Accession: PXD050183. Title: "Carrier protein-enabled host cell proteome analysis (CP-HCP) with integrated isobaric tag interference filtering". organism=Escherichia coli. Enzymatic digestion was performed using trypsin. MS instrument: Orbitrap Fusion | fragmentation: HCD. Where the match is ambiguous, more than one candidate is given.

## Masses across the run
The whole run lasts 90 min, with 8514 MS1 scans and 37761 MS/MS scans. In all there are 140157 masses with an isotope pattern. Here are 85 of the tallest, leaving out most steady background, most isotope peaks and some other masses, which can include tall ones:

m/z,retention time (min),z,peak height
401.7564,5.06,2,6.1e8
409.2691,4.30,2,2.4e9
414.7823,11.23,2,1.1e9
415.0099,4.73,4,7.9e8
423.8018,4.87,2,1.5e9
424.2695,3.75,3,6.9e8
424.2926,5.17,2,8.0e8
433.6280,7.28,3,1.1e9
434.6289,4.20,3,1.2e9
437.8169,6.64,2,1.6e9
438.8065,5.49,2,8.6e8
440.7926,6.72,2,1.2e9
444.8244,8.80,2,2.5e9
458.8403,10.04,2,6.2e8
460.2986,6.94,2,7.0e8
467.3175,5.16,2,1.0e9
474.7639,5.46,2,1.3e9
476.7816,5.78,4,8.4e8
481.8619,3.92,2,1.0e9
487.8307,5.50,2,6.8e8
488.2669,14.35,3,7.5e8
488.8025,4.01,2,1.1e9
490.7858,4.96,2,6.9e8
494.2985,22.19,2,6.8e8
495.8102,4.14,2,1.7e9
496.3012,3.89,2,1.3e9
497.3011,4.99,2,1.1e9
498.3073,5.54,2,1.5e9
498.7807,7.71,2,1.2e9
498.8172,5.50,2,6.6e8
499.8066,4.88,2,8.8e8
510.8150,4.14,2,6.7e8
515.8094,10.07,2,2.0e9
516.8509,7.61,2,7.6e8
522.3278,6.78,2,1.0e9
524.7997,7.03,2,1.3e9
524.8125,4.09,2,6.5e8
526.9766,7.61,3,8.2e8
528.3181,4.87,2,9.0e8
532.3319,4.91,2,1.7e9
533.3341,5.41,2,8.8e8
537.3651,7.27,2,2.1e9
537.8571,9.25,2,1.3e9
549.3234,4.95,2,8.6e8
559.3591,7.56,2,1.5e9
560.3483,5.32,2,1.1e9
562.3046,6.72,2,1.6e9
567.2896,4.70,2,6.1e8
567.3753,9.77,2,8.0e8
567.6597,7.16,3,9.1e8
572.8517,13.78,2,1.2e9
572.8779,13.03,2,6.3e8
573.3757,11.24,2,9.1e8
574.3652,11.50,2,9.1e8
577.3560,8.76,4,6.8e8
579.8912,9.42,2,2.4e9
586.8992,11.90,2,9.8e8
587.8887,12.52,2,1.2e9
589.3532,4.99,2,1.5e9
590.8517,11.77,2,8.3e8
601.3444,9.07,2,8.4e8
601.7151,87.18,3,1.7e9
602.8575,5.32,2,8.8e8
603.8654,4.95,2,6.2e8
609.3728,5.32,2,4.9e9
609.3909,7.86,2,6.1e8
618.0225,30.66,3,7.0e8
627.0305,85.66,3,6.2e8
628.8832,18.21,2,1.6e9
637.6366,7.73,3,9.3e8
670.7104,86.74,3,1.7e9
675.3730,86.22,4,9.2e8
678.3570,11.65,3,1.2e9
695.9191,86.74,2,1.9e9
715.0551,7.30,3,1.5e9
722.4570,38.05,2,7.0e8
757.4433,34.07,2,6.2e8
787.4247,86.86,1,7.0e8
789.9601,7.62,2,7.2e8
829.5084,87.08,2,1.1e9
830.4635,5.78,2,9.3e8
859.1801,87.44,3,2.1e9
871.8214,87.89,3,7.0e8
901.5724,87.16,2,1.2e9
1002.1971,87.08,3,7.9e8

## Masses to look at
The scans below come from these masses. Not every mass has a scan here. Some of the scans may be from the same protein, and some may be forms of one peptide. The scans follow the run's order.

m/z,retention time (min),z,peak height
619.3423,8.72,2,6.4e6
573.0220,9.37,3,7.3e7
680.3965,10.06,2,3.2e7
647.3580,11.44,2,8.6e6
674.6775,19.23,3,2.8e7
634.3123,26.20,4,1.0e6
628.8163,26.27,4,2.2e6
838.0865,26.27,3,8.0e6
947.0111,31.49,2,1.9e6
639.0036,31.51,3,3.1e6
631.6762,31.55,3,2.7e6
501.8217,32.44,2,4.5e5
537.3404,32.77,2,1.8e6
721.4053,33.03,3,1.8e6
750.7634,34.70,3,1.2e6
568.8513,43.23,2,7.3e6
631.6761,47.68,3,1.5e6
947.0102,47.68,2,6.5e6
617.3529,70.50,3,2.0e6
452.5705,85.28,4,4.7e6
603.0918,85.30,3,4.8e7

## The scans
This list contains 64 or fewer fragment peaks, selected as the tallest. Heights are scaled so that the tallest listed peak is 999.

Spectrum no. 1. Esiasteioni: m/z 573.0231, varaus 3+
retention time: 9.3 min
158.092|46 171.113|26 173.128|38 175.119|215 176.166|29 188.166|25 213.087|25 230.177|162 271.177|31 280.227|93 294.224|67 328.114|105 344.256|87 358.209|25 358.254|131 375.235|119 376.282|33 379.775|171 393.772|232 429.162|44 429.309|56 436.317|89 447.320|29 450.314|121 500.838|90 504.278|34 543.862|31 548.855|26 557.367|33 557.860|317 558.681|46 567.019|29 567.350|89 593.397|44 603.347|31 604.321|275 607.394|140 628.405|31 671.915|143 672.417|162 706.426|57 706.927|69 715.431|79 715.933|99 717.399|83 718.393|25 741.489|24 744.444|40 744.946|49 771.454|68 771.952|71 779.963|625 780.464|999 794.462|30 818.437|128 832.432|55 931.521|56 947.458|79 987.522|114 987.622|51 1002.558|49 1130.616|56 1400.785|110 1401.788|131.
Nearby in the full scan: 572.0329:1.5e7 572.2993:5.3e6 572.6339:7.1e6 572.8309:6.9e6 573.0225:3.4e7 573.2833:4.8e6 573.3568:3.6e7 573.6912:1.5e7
Top hit: [TMT6plex]-K[TMT6plex]QAITNVESIR
Confidence: 0.99
Fragment ions: 557.860 = b6 2+, 393.772 = b3 2+, 175.119 = y1, 672.417 = b8 2+ isotope, 671.915 = b8 2+, 607.394 = b7 2+, 358.254 = b2 2+, 818.437 = y7, 450.314 = b4 2+, 375.235 = y3, 715.933 = b9 2+ isotope, 500.838 = b5 2+, 567.350 = precursor-NH3 3+, 717.399 = y6, 715.431 = b9 2+, 771.952 = b10 2+, 706.927 = b9-NH3 2+, 294.224 = b1 2+, 706.426 = b9-H2O 2+, 931.521 = y8, 1130.616 = y10, 1002.558 = y9, 158.092 = y1-NH3, 504.278 = y4, 271.177 = y2-NH3, 603.347 = y5, 567.019 = precursor-H2O 3+, 548.855 = b6-H2O 2+, 358.209 = y3-NH3

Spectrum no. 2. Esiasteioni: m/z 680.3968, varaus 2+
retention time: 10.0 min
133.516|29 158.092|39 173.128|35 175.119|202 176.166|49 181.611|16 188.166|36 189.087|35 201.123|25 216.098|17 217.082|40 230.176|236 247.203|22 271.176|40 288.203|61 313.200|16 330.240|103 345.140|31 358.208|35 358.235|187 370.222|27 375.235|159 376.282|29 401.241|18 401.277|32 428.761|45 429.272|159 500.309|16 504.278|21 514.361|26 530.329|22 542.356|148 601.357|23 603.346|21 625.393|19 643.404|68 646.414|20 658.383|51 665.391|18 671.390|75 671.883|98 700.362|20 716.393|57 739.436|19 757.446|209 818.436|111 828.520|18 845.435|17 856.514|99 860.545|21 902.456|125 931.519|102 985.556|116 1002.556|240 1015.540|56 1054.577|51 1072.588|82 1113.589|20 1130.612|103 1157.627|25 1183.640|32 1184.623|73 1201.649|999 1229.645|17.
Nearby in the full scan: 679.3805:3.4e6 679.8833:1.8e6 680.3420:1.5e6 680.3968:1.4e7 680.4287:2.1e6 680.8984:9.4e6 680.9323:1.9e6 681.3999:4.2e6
Relative to scan 1, the neutral mass is about 357.27 Da lighter. Recurring here: scan 1's y1, y3, y4, y5, y7, y8 and y9.
Top hit: [TMT6plex]-QAITNVESIR
Confidence: 0.99
Fragment ions: 1002.556 = y9, 757.446 = b5, 175.119 = y1, 358.235 = b1, 375.235 = y3, 429.272 = b2, 542.356 = b3, 985.556 = b7, 818.436 = y7, 330.240 = a1, 931.519 = y8, 856.514 = b6, 671.883 = precursor-NH3 2+, 1072.588 = b8, 671.390 = precursor-H2O 2+, 643.404 = b4, 288.203 = y2, 1054.577 = b8-H2O, 271.176 = y2-NH3, 217.082 = internal ES, 158.092 = y1-NH3, 189.087 = internal ES-CO, 173.128 = internal SI-CO, 358.208 = y3-NH3, 401.277 = a2, 514.361 = a3, 201.123 = internal SI, 603.346 = y5, 504.278 = y4, 700.362 = y6-NH3, 625.393 = b4-H2O, 739.436 = b5-H2O, 828.520 = a6, 216.098 = internal TN

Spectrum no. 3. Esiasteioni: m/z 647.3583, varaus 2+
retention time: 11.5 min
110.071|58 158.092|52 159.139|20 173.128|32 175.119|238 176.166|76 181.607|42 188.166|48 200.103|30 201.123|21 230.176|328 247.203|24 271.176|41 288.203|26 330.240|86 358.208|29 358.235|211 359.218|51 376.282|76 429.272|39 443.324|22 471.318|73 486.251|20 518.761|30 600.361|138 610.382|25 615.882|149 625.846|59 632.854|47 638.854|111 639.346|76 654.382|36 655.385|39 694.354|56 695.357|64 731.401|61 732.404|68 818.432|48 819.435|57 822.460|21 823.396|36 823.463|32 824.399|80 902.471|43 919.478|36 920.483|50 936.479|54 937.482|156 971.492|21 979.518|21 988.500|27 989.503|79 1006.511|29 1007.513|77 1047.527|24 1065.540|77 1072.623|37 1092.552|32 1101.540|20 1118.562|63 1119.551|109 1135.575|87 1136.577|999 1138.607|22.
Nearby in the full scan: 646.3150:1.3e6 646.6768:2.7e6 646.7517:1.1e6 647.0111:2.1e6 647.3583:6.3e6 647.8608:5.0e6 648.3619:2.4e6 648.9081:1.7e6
Top hit: [TMT6plex]-QIEMSTSLR
Confidence: 0.99
Fragment ions: 175.119 = y1, 358.235 = b1, 600.361 = b3, 638.854 = precursor-NH3 2+, 330.240 = a1, 471.318 = b2, 731.401 = b4, 694.354 = y6, 936.479 = y8, 158.092 = y1-NH3, 818.432 = b5, 271.176 = y2-NH3, 823.396 = y7, 919.478 = b6, 358.208 = y3-NH3, 1006.511 = b7, 988.500 = b7-H2O, 288.203 = y2, 443.324 = a2

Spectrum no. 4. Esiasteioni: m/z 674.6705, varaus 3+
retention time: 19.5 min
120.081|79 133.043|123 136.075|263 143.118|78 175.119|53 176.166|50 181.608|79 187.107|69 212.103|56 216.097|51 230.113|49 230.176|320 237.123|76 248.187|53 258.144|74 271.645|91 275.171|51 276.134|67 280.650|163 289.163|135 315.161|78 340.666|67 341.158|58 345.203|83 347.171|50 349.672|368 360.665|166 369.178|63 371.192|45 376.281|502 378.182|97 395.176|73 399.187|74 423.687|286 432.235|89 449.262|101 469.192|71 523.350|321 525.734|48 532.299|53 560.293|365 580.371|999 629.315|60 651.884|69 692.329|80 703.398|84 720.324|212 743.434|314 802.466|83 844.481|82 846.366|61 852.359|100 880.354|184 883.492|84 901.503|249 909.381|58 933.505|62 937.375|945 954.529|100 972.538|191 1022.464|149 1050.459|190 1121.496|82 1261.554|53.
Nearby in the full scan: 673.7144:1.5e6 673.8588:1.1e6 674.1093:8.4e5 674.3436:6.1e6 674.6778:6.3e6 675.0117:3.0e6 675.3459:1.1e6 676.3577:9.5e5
Top hit: [TMT6plex]-DSQC[Carbamidomethyl]C[Carbamidomethyl]GIAGTYGFK[TMT6plex]
Confidence: 0.99
Fragment ions: 580.371 = y3, 937.375 = b6, 376.281 = y1, 560.293 = b3, 523.350 = y2, 743.434 = y4, 136.075 = imm Y, 901.503 = y6, 720.324 = b4, 972.538 = y7, 1050.459 = b7, 880.354 = b5, 1022.464 = a7, 133.043 = imm C(cam), 852.359 = a5, 954.529 = y7-H2O, 432.235 = b2, 883.492 = y6-H2O, 345.203 = b1, 844.481 = y5, 1121.496 = b8, 692.329 = a4, 120.081 = imm F, 909.381 = a6, 212.103 = internal AGT-H2O, 532.299 = a3, 1261.554 = b10-H2O, 216.097 = internal SQ, 230.113 = internal AGT

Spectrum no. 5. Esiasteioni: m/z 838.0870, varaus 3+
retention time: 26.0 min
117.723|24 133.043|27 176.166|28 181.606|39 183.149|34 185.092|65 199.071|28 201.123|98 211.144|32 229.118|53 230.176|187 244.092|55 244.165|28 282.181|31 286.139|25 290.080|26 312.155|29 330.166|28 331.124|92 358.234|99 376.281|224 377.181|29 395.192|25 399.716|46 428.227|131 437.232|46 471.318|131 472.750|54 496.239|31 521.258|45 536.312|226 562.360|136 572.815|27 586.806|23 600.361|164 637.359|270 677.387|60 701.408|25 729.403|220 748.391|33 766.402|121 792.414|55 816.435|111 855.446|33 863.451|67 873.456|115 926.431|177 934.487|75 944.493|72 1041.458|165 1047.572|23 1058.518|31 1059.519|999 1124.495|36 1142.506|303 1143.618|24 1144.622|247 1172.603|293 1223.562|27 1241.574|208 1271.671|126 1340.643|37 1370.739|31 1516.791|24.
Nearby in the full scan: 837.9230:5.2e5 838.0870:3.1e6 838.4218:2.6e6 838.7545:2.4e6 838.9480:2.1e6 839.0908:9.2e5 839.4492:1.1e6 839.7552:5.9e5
Top hit: [TMT6plex]-QIEESGADLVVTDC[Carbamidomethyl]ETC[Carbamidomethyl]K[TMT6plex]
Confidence: 0.99
Fragment ions: 1059.519 = b8, 1142.506 = y7, 1172.603 = b9, 637.359 = y3, 536.312 = y2, 376.281 = y1, 729.403 = b4, 1241.574 = y8, 926.431 = y5, 1041.458 = y6, 600.361 = b3, 471.318 = b2, 1271.671 = b10, 766.402 = y4, 873.456 = b6, 816.435 = b5, 358.234 = b1, 201.123 = internal VT, 331.124 = internal SGAD, 944.493 = b7, 244.092 = internal GAD, 229.118 = internal DL, 1340.643 = y9, 1124.495 = y7-H2O, 855.446 = b6-H2O, 748.391 = y4-H2O, 1370.739 = b11, 133.043 = imm C(cam), 1223.562 = y8-H2O, 290.080 = internal C[Carbamidomethyl]E, 701.408 = a4

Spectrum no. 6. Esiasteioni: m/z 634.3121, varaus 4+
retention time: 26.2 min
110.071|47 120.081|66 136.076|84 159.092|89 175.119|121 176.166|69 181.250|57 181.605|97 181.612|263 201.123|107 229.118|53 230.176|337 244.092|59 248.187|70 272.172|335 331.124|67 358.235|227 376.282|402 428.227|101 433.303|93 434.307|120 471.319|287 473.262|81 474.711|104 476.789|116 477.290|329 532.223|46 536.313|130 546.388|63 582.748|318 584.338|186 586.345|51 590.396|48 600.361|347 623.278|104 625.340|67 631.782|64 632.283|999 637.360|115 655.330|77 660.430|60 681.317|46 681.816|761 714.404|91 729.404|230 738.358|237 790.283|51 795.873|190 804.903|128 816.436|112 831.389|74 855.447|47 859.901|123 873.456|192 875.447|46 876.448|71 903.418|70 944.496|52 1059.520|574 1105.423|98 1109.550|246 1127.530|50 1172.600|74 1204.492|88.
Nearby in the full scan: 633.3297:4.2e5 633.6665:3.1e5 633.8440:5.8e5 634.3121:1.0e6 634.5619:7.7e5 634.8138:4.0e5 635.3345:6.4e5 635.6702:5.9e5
Against scan 5, this peptide measures about 21.98 Da heavier. Shared peaks include scan 5's b5, b6, b7, b8, b9, y1, y2 and y3.
Top hit: [TMT6plex]-QIEESGADLVVTDC[Carbamidomethyl]ETC[Carbamidomethyl]K[TMT6plex] + a sodium ion in place of a proton (+21.982 Da) (site open)
Confidence: 0.90
Fragment ions: 632.283 = y8 2+, 681.816 = y9 2+, 1059.520 = b8, 376.282 = y1, 600.361 = b3, 582.748 = y7 2+, 471.319 = b2, 738.358 = y10 2+, 729.404 = b4, 358.235 = b1, 873.456 = b6, 795.873 = y11 2+, 536.313 = y2, 859.901 = y13 2+, 637.360 = y3, 816.436 = b5, 201.123 = internal VT, 623.278 = y8-H2O 2+, 1172.600 = b9, 831.389 = y12 2+, 903.418 = y14 2+, 331.124 = internal SGAD, 244.092 = internal GAD, 229.118 = internal DL, 944.496 = b7, 855.447 = b6-H2O, 532.223 = y6 2+

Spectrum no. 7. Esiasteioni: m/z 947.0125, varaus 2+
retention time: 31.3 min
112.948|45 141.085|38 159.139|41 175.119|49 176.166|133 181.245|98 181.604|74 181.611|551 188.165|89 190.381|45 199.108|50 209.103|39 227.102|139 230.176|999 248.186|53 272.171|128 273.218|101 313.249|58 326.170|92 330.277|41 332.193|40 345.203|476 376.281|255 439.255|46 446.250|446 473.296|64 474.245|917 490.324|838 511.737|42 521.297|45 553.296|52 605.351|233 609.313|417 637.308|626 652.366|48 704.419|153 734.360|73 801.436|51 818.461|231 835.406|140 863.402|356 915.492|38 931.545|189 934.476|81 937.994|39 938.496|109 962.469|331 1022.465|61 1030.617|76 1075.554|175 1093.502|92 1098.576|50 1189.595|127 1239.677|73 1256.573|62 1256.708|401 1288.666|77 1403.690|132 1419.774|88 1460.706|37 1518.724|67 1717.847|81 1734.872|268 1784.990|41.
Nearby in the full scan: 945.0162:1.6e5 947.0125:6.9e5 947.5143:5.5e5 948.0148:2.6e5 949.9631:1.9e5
Top hit: [TMT6plex]-DEYPEVLNVDNK[TMT6plex]
Confidence: 0.99
Fragment ions: 474.245 = b2, 490.324 = y2, 637.308 = b3, 345.203 = b1, 446.250 = a2, 609.313 = a3, 1256.708 = y9, 863.402 = b5, 962.469 = b6, 376.281 = y1, 605.351 = y3, 818.461 = y5, 931.545 = y6, 1075.554 = b7, 704.419 = y4, 835.406 = a5, 227.102 = internal PE, 1403.690 = b10, 1189.595 = b8, 938.496 = precursor-NH3 2+, 326.170 = internal PEV, 1419.774 = y10, 934.476 = a6, 1288.666 = b9, 1030.617 = y7, 1239.677 = y9-NH3, 734.360 = b4, 473.296 = y2-NH3, 801.436 = y5-NH3, 199.108 = internal PE-CO, 652.366 = internal PEVLNV, 439.255 = internal PEVL, 937.994 = precursor-H2O 2+

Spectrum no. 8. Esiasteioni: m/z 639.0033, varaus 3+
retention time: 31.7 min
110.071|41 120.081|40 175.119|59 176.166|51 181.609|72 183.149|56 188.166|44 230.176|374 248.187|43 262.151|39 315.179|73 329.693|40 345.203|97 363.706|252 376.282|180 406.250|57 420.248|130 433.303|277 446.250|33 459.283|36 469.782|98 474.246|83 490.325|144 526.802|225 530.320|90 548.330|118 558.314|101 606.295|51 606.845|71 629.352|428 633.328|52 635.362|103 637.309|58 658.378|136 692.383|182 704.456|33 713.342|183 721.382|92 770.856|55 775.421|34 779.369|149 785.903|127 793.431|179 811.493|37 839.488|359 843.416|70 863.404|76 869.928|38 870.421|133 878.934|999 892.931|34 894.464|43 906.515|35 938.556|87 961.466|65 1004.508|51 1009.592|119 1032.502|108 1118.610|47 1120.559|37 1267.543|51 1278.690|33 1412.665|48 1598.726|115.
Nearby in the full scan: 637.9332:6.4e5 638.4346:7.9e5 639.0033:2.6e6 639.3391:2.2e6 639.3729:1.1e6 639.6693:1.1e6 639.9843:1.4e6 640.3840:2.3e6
Against scan 7, the neutral mass is about 21.98 Da heavier. Shared peaks include scan 7's b1, b2, b3, b5, y1 and y2. Moved by the same mass: that scan's y9 to 1278.690.
Top hit: [TMT6plex]-DEYPEVLNVDNK[TMT6plex] with a sodium ion in place of a proton (+21.982 Da); the site is not settled
Confidence: 0.90
Fragment ions: 363.706 = y4 2+, 526.802 = y7 2+, 376.282 = y1, 490.325 = y2, 785.903 = y11 2+, 345.203 = b1, 721.382 = y10 2+, 474.246 = b2, 863.404 = b5, 637.309 = b3, 633.328 = precursor-NH3 3+, 446.250 = a2, 1278.690 = y9

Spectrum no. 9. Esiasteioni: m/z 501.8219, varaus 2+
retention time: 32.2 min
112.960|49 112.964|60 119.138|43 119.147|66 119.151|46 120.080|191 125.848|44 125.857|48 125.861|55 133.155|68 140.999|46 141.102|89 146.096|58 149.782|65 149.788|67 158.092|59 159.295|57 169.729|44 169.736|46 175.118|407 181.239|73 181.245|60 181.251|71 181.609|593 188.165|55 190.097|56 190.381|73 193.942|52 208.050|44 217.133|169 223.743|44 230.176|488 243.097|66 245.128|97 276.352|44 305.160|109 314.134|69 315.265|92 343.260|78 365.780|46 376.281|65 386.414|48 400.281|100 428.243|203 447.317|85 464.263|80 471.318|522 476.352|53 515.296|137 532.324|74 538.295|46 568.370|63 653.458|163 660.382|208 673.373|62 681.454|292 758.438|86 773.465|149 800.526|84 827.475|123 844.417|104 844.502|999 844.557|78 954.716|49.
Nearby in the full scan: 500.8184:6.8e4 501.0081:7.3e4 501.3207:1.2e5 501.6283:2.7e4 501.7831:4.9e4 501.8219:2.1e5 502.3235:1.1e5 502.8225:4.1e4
Top hit: [TMT6plex]-IGAPLFR
Confidence: 0.95
Fragment ions: 471.318 = b3, 175.118 = y1, 681.454 = b5, 660.382 = y6, 120.080 = imm F, 653.458 = a5, 515.296 = y4-NH3, 305.160 = y2-NH3, 400.281 = b2, 315.265 = a1, 343.260 = b1, 532.324 = y4, 568.370 = b4, 158.092 = y1-NH3

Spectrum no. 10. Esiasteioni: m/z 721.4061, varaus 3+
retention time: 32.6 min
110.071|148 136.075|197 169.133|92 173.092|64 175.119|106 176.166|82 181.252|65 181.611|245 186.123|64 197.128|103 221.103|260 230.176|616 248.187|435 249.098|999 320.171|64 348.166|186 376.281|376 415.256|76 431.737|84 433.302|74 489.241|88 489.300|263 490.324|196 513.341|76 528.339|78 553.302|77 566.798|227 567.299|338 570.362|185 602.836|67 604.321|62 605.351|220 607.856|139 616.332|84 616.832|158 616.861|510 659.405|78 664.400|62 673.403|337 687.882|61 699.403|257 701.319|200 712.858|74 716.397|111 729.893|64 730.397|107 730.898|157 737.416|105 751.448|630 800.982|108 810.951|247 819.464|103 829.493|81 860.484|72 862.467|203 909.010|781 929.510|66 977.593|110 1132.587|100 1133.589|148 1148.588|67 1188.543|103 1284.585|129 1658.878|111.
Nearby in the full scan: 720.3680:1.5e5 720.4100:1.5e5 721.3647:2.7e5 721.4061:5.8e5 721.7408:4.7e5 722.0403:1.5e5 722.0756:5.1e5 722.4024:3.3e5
Relative to scan 7, this peptide measures about 269.19 Da heavier. Recurring here: that scan's y1, y2 and y3. Shifted by that mass: that scan's b5 to 1132.587 (b7 here).
Top hit: [TMT6plex]-LRDEYPEVLNVDNK[TMT6plex]
Confidence: 0.70
Fragment ions: 376.281 = y1, 566.798 = b7 2+, 605.351 = y3, 136.075 = imm Y, 490.324 = y2, 730.898 = b10 2+ 2nd isotope, 730.397 = b10 2+ isotope, 1132.587 = b7, 616.332 = b8 2+, 729.893 = b10 2+

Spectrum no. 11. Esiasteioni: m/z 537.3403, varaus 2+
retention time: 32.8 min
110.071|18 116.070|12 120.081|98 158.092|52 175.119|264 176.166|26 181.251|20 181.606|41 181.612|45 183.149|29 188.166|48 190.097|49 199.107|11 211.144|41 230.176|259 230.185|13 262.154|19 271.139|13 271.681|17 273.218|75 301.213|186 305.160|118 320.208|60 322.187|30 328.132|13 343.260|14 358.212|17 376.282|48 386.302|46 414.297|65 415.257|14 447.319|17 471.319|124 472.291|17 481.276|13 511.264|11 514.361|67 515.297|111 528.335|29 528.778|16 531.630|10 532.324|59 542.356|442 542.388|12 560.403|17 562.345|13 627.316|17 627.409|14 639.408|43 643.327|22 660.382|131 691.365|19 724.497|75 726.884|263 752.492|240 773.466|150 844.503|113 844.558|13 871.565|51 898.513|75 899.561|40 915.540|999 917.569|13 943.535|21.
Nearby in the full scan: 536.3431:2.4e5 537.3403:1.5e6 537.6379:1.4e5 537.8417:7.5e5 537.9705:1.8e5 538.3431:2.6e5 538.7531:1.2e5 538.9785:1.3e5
Relative to scan 9, the neutral mass is about 71.04 Da heavier. Recurring here: that scan's y1, y4 and y6. Shifted by that mass: scan 9's b1 to 414.297 (b2 here), b2 to 471.319 (b3 here), b3 to 542.356 (b4 here), b4 to 639.408 (b5 here), b5 to 752.492 (b6 here).
Top hit: [TMT6plex]-AIGAPLFR
Confidence: 0.99
Fragment ions: 542.356 = b4, 175.119 = y1, 752.492 = b6, 301.213 = b1, 773.466 = y7, 660.382 = y6, 471.319 = b3, 305.160 = y2-NH3, 515.297 = y4-NH3, 120.081 = imm F, 273.218 = a1, 724.497 = a6, 514.361 = a4, 414.297 = b2, 532.324 = y4, 158.092 = y1-NH3, 871.565 = a7, 386.302 = a2, 639.408 = b5, 211.144 = internal PL, 899.561 = b7, 322.187 = y2, 528.335 = precursor-H2O 2+, 183.149 = internal PL-CO, 358.212 = internal PLF

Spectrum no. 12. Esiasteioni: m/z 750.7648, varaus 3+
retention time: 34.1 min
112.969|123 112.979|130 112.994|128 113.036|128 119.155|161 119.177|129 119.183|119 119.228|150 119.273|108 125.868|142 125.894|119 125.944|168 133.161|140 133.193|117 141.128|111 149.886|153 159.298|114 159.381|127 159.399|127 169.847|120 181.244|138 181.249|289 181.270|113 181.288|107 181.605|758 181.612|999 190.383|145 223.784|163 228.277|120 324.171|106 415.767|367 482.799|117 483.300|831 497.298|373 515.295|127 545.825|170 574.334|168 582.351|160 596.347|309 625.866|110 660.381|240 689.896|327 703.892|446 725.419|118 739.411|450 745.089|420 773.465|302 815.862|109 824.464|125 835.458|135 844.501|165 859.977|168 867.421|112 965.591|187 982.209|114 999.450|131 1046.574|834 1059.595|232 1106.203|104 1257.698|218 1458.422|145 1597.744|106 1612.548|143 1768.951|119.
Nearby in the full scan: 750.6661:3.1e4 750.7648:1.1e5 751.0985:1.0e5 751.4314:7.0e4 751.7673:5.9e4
Top hit: [TMT6plex]-K[TMT6plex]ENYPTSQAIGAPLFR
Confidence: 0.99
Fragment ions: 739.411 = b9 2+, 703.892 = b8 2+, 745.089 = precursor-NH3 3+, 497.298 = b4 2+, 415.767 = b3 2+, 596.347 = b6 2+, 773.465 = y7, 660.381 = y6, 1059.595 = y10, 1257.698 = y12, 545.825 = b5 2+, 859.977 = b12 2+, 844.501 = y8, 515.295 = y4-NH3, 824.464 = b11 2+

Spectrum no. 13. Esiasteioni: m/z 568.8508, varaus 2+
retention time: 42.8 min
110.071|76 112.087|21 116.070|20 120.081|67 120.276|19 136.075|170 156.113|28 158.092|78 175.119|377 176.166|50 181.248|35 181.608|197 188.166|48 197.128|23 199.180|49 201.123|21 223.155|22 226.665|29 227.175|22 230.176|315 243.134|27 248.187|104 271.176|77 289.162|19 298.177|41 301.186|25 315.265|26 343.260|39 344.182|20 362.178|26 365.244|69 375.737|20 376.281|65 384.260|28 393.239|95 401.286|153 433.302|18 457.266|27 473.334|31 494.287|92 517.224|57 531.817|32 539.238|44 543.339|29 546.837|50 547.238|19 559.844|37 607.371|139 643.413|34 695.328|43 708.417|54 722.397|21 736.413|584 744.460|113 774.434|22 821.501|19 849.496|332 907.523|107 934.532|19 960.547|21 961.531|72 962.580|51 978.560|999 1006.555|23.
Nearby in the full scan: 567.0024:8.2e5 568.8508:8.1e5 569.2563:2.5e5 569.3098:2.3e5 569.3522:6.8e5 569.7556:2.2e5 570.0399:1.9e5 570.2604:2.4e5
Top hit: [TMT6plex]-YTLELLR
Confidence: 0.98
Fragment ions: 736.413 = b4, 175.119 = y1, 849.496 = b5, 136.075 = imm Y, 401.286 = y3, 607.371 = b3, 744.460 = y6, 393.239 = b1, 494.287 = b2, 158.092 = y1-NH3, 271.176 = y2-NH3, 365.244 = a1, 708.417 = a4, 962.580 = b6, 199.180 = internal LL-CO, 559.844 = precursor-H2O 2+, 643.413 = y5, 384.260 = y3-NH3, 457.266 = internal TLEL, 243.134 = internal LE, 227.175 = internal LL, 112.087 = imm R-NH3, 344.182 = internal TLE, 821.501 = a5

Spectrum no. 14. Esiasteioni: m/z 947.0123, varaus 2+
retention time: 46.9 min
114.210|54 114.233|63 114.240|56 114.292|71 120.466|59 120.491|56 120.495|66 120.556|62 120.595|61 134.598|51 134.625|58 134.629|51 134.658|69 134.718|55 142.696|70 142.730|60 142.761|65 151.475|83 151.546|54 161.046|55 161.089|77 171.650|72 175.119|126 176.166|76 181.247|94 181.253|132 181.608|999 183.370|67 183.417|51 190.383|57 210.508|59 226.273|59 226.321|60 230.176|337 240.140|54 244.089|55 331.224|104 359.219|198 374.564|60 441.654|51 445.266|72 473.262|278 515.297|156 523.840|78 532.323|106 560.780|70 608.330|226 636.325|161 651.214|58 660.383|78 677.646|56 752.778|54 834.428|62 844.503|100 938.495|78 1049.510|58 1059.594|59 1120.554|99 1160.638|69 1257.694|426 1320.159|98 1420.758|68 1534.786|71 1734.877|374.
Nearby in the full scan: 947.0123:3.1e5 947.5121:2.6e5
Relative to scan 12, this peptide measures about 357.26 Da lighter. Recurring here: scan 12's y6, y8, y10 and y12.
Top hit: [TMT6plex]-ENYPTSQAIGAPLFR
Confidence: 0.99
Fragment ions: 1257.694 = y12, 473.262 = b2, 608.330 = a3, 359.219 = b1, 636.325 = b3, 515.297 = y4-NH3, 175.119 = y1, 532.323 = y4, 331.224 = a1, 844.503 = y8, 1120.554 = b8, 660.383 = y6, 938.495 = precursor-NH3 2+, 445.266 = a2, 1534.786 = y14, 1160.638 = y11, 1420.758 = y13, 834.428 = b5, 1059.594 = y10, 1049.510 = b7

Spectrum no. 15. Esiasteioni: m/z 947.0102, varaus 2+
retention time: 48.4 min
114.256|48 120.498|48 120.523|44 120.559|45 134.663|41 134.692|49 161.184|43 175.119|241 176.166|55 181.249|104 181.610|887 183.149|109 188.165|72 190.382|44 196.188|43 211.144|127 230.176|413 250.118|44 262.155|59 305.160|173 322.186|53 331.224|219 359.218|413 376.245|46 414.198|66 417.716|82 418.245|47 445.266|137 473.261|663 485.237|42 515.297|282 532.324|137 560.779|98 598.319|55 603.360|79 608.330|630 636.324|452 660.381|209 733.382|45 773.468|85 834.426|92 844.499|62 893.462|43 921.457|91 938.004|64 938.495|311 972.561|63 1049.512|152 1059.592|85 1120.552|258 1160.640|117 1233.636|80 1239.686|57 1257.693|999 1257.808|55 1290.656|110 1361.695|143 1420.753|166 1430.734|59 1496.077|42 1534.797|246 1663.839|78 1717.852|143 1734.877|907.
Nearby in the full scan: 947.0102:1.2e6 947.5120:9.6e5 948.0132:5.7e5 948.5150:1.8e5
The same precursor as scan 14, but 2 min later. Shared peaks include that scan's y4, y6, y8, y10, y11, y12, y13 and y14.
Top hit: [TMT6plex]-ENYPTSQAIGAPLFR
Confidence: 0.99
Fragment ions: 1257.693 = y12, 473.261 = b2, 608.330 = a3, 636.324 = b3, 359.218 = b1, 938.495 = precursor-NH3 2+, 515.297 = y4-NH3, 1120.552 = b8, 1534.797 = y14, 175.119 = y1, 331.224 = a1, 660.381 = y6, 305.160 = y2-NH3, 1420.753 = y13, 1049.512 = b7, 1361.695 = b11, 445.266 = a2, 532.324 = y4, 211.144 = internal PL, 1160.640 = y11, 1290.656 = b10, 183.149 = internal PL-CO, 834.426 = b5, 921.457 = b6, 1059.592 = y10, 773.468 = y7, 1233.636 = b9, 603.360 = y5, 414.198 = internal PTSQ, 938.004 = precursor-H2O 2+, 972.561 = y9, 844.499 = y8, 1239.686 = y12-H2O, 598.319 = internal PTSQAI, 322.186 = y2, 418.245 = y3-NH3, 733.382 = b4, 893.462 = a6, 485.237 = internal PTSQA

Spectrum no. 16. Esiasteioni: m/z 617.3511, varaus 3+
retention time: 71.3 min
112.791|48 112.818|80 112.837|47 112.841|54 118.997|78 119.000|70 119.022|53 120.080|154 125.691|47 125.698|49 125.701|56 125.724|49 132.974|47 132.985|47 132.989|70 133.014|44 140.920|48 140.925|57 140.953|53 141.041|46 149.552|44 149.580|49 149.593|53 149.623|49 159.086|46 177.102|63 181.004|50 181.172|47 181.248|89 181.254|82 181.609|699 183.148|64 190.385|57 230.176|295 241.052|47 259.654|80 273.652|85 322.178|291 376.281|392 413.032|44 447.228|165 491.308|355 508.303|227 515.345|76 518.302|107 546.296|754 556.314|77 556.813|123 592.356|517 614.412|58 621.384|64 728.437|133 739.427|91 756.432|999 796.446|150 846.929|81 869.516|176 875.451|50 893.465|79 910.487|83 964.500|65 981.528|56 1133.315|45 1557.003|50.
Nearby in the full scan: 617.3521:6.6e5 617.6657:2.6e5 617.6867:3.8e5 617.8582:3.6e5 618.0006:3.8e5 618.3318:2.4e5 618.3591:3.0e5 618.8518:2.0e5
Top hit: [TMT6plex]-C[Carbamidomethyl]GVPLIANGFTDK[TMT6plex]
Confidence: 0.99
Fragment ions: 756.432 = b5, 546.296 = b3, 592.356 = y3, 376.281 = y1, 491.308 = y2, 869.516 = b6, 447.228 = b2, 120.080 = imm F, 796.446 = y5, 728.437 = a5, 518.302 = a3, 739.427 = y4, 910.487 = y6, 893.465 = y6-NH3, 964.500 = y7-NH3, 981.528 = y7

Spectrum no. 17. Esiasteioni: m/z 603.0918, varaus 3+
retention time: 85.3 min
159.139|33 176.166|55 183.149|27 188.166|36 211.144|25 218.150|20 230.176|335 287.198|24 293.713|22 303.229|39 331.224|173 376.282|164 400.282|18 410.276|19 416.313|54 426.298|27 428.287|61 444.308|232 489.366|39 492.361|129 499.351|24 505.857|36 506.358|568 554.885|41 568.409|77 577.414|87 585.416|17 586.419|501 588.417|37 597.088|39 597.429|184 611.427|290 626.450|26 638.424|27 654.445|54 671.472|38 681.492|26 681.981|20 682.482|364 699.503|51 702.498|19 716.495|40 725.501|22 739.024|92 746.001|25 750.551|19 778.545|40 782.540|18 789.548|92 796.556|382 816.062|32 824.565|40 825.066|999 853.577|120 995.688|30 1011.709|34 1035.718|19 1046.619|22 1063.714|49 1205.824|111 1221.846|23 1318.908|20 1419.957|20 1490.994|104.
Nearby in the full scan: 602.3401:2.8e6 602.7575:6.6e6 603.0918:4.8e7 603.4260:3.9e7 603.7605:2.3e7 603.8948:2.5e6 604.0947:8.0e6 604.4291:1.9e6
Top hit: [TMT6plex]-TLPLK[TMT6plex]PLPLK[TMT6plex]
Confidence: 0.99
Fragment ions: 506.358 = b5 2+, 586.419 = y3, 796.556 = y5, 682.482 = y8 2+, 611.427 = b7 2+, 444.308 = b2, 331.224 = b1, 376.282 = y1, 739.024 = y9 2+, 577.414 = y6 2+, 568.409 = y3-H2O, 416.313 = a2, 654.445 = b4, 699.503 = y4, 554.885 = b6 2+, 778.545 = internal PLK[TMT6plex]PL, 716.495 = b9 2+, 489.366 = y2, 597.088 = precursor-H2O 3+, 303.229 = a1, 1011.709 = b5, 426.298 = b2-H2O, 681.492 = y4-H2O, 626.450 = a4, 1221.846 = b7, 293.713 = y3 2+, 1318.908 = b8

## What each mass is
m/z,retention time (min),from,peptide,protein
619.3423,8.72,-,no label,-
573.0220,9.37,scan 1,[TMT6plex]-K[TMT6plex]QAITNVESIR,glpC
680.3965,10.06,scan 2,[TMT6plex]-QAITNVESIR,glpC
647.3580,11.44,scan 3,[TMT6plex]-QIEMSTSLR,glpC
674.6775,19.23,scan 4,[TMT6plex]-DSQC[Carbamidomethyl]C[Carbamidomethyl]GIAGTYGFK[TMT6plex],glpC
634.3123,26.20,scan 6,"[TMT6plex]-QIEESGADLVVTDC[Carbamidomethyl]ETC[Carbamidomethyl]K[TMT6plex], carrying a sodium ion in place of a proton (+21.982 Da) at an undetermined site",glpC
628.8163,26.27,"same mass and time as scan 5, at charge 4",[TMT6plex]-QIEESGADLVVTDC[Carbamidomethyl]ETC[Carbamidomethyl]K[TMT6plex],glpC
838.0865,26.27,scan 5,[TMT6plex]-QIEESGADLVVTDC[Carbamidomethyl]ETC[Carbamidomethyl]K[TMT6plex],glpC
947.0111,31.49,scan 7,[TMT6plex]-DEYPEVLNVDNK[TMT6plex],glpC
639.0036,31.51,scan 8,"[TMT6plex]-DEYPEVLNVDNK[TMT6plex] plus a sodium ion in place of a proton (+21.982 Da), site not determined",glpC
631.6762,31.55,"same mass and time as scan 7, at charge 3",[TMT6plex]-DEYPEVLNVDNK[TMT6plex],glpC
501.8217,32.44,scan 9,[TMT6plex]-IGAPLFR,glpC
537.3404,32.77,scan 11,[TMT6plex]-AIGAPLFR,glpC
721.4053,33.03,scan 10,[TMT6plex]-LRDEYPEVLNVDNK[TMT6plex] (uncertain),"glpC, if the peptide is right"
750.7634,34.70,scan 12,[TMT6plex]-K[TMT6plex]ENYPTSQAIGAPLFR,glpC
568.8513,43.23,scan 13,[TMT6plex]-YTLELLR,glpC
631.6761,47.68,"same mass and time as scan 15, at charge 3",[TMT6plex]-ENYPTSQAIGAPLFR,glpC
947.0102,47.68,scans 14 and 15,[TMT6plex]-ENYPTSQAIGAPLFR,glpC
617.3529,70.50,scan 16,[TMT6plex]-C[Carbamidomethyl]GVPLIANGFTDK[TMT6plex],glpC
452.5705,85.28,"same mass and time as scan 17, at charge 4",[TMT6plex]-TLPLK[TMT6plex]PLPLK[TMT6plex],glpC
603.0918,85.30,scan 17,[TMT6plex]-TLPLK[TMT6plex]PLPLK[TMT6plex],glpC

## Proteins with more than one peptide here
- Scans 1, 2, 3, 4, 5, 6, 7, 8, 9, 11, 12, 13, 14, 15, 16 and 17: 13 peptides of Anaerobic glycerol-3-phosphate dehydrogenase subunit C (glpC, P0A997). These scans cover residues 202-214, 217-227, 250-261, 283-292, 309-315, 326-373 and 375-383 of its 396 residues. Scan 10 may belong here too.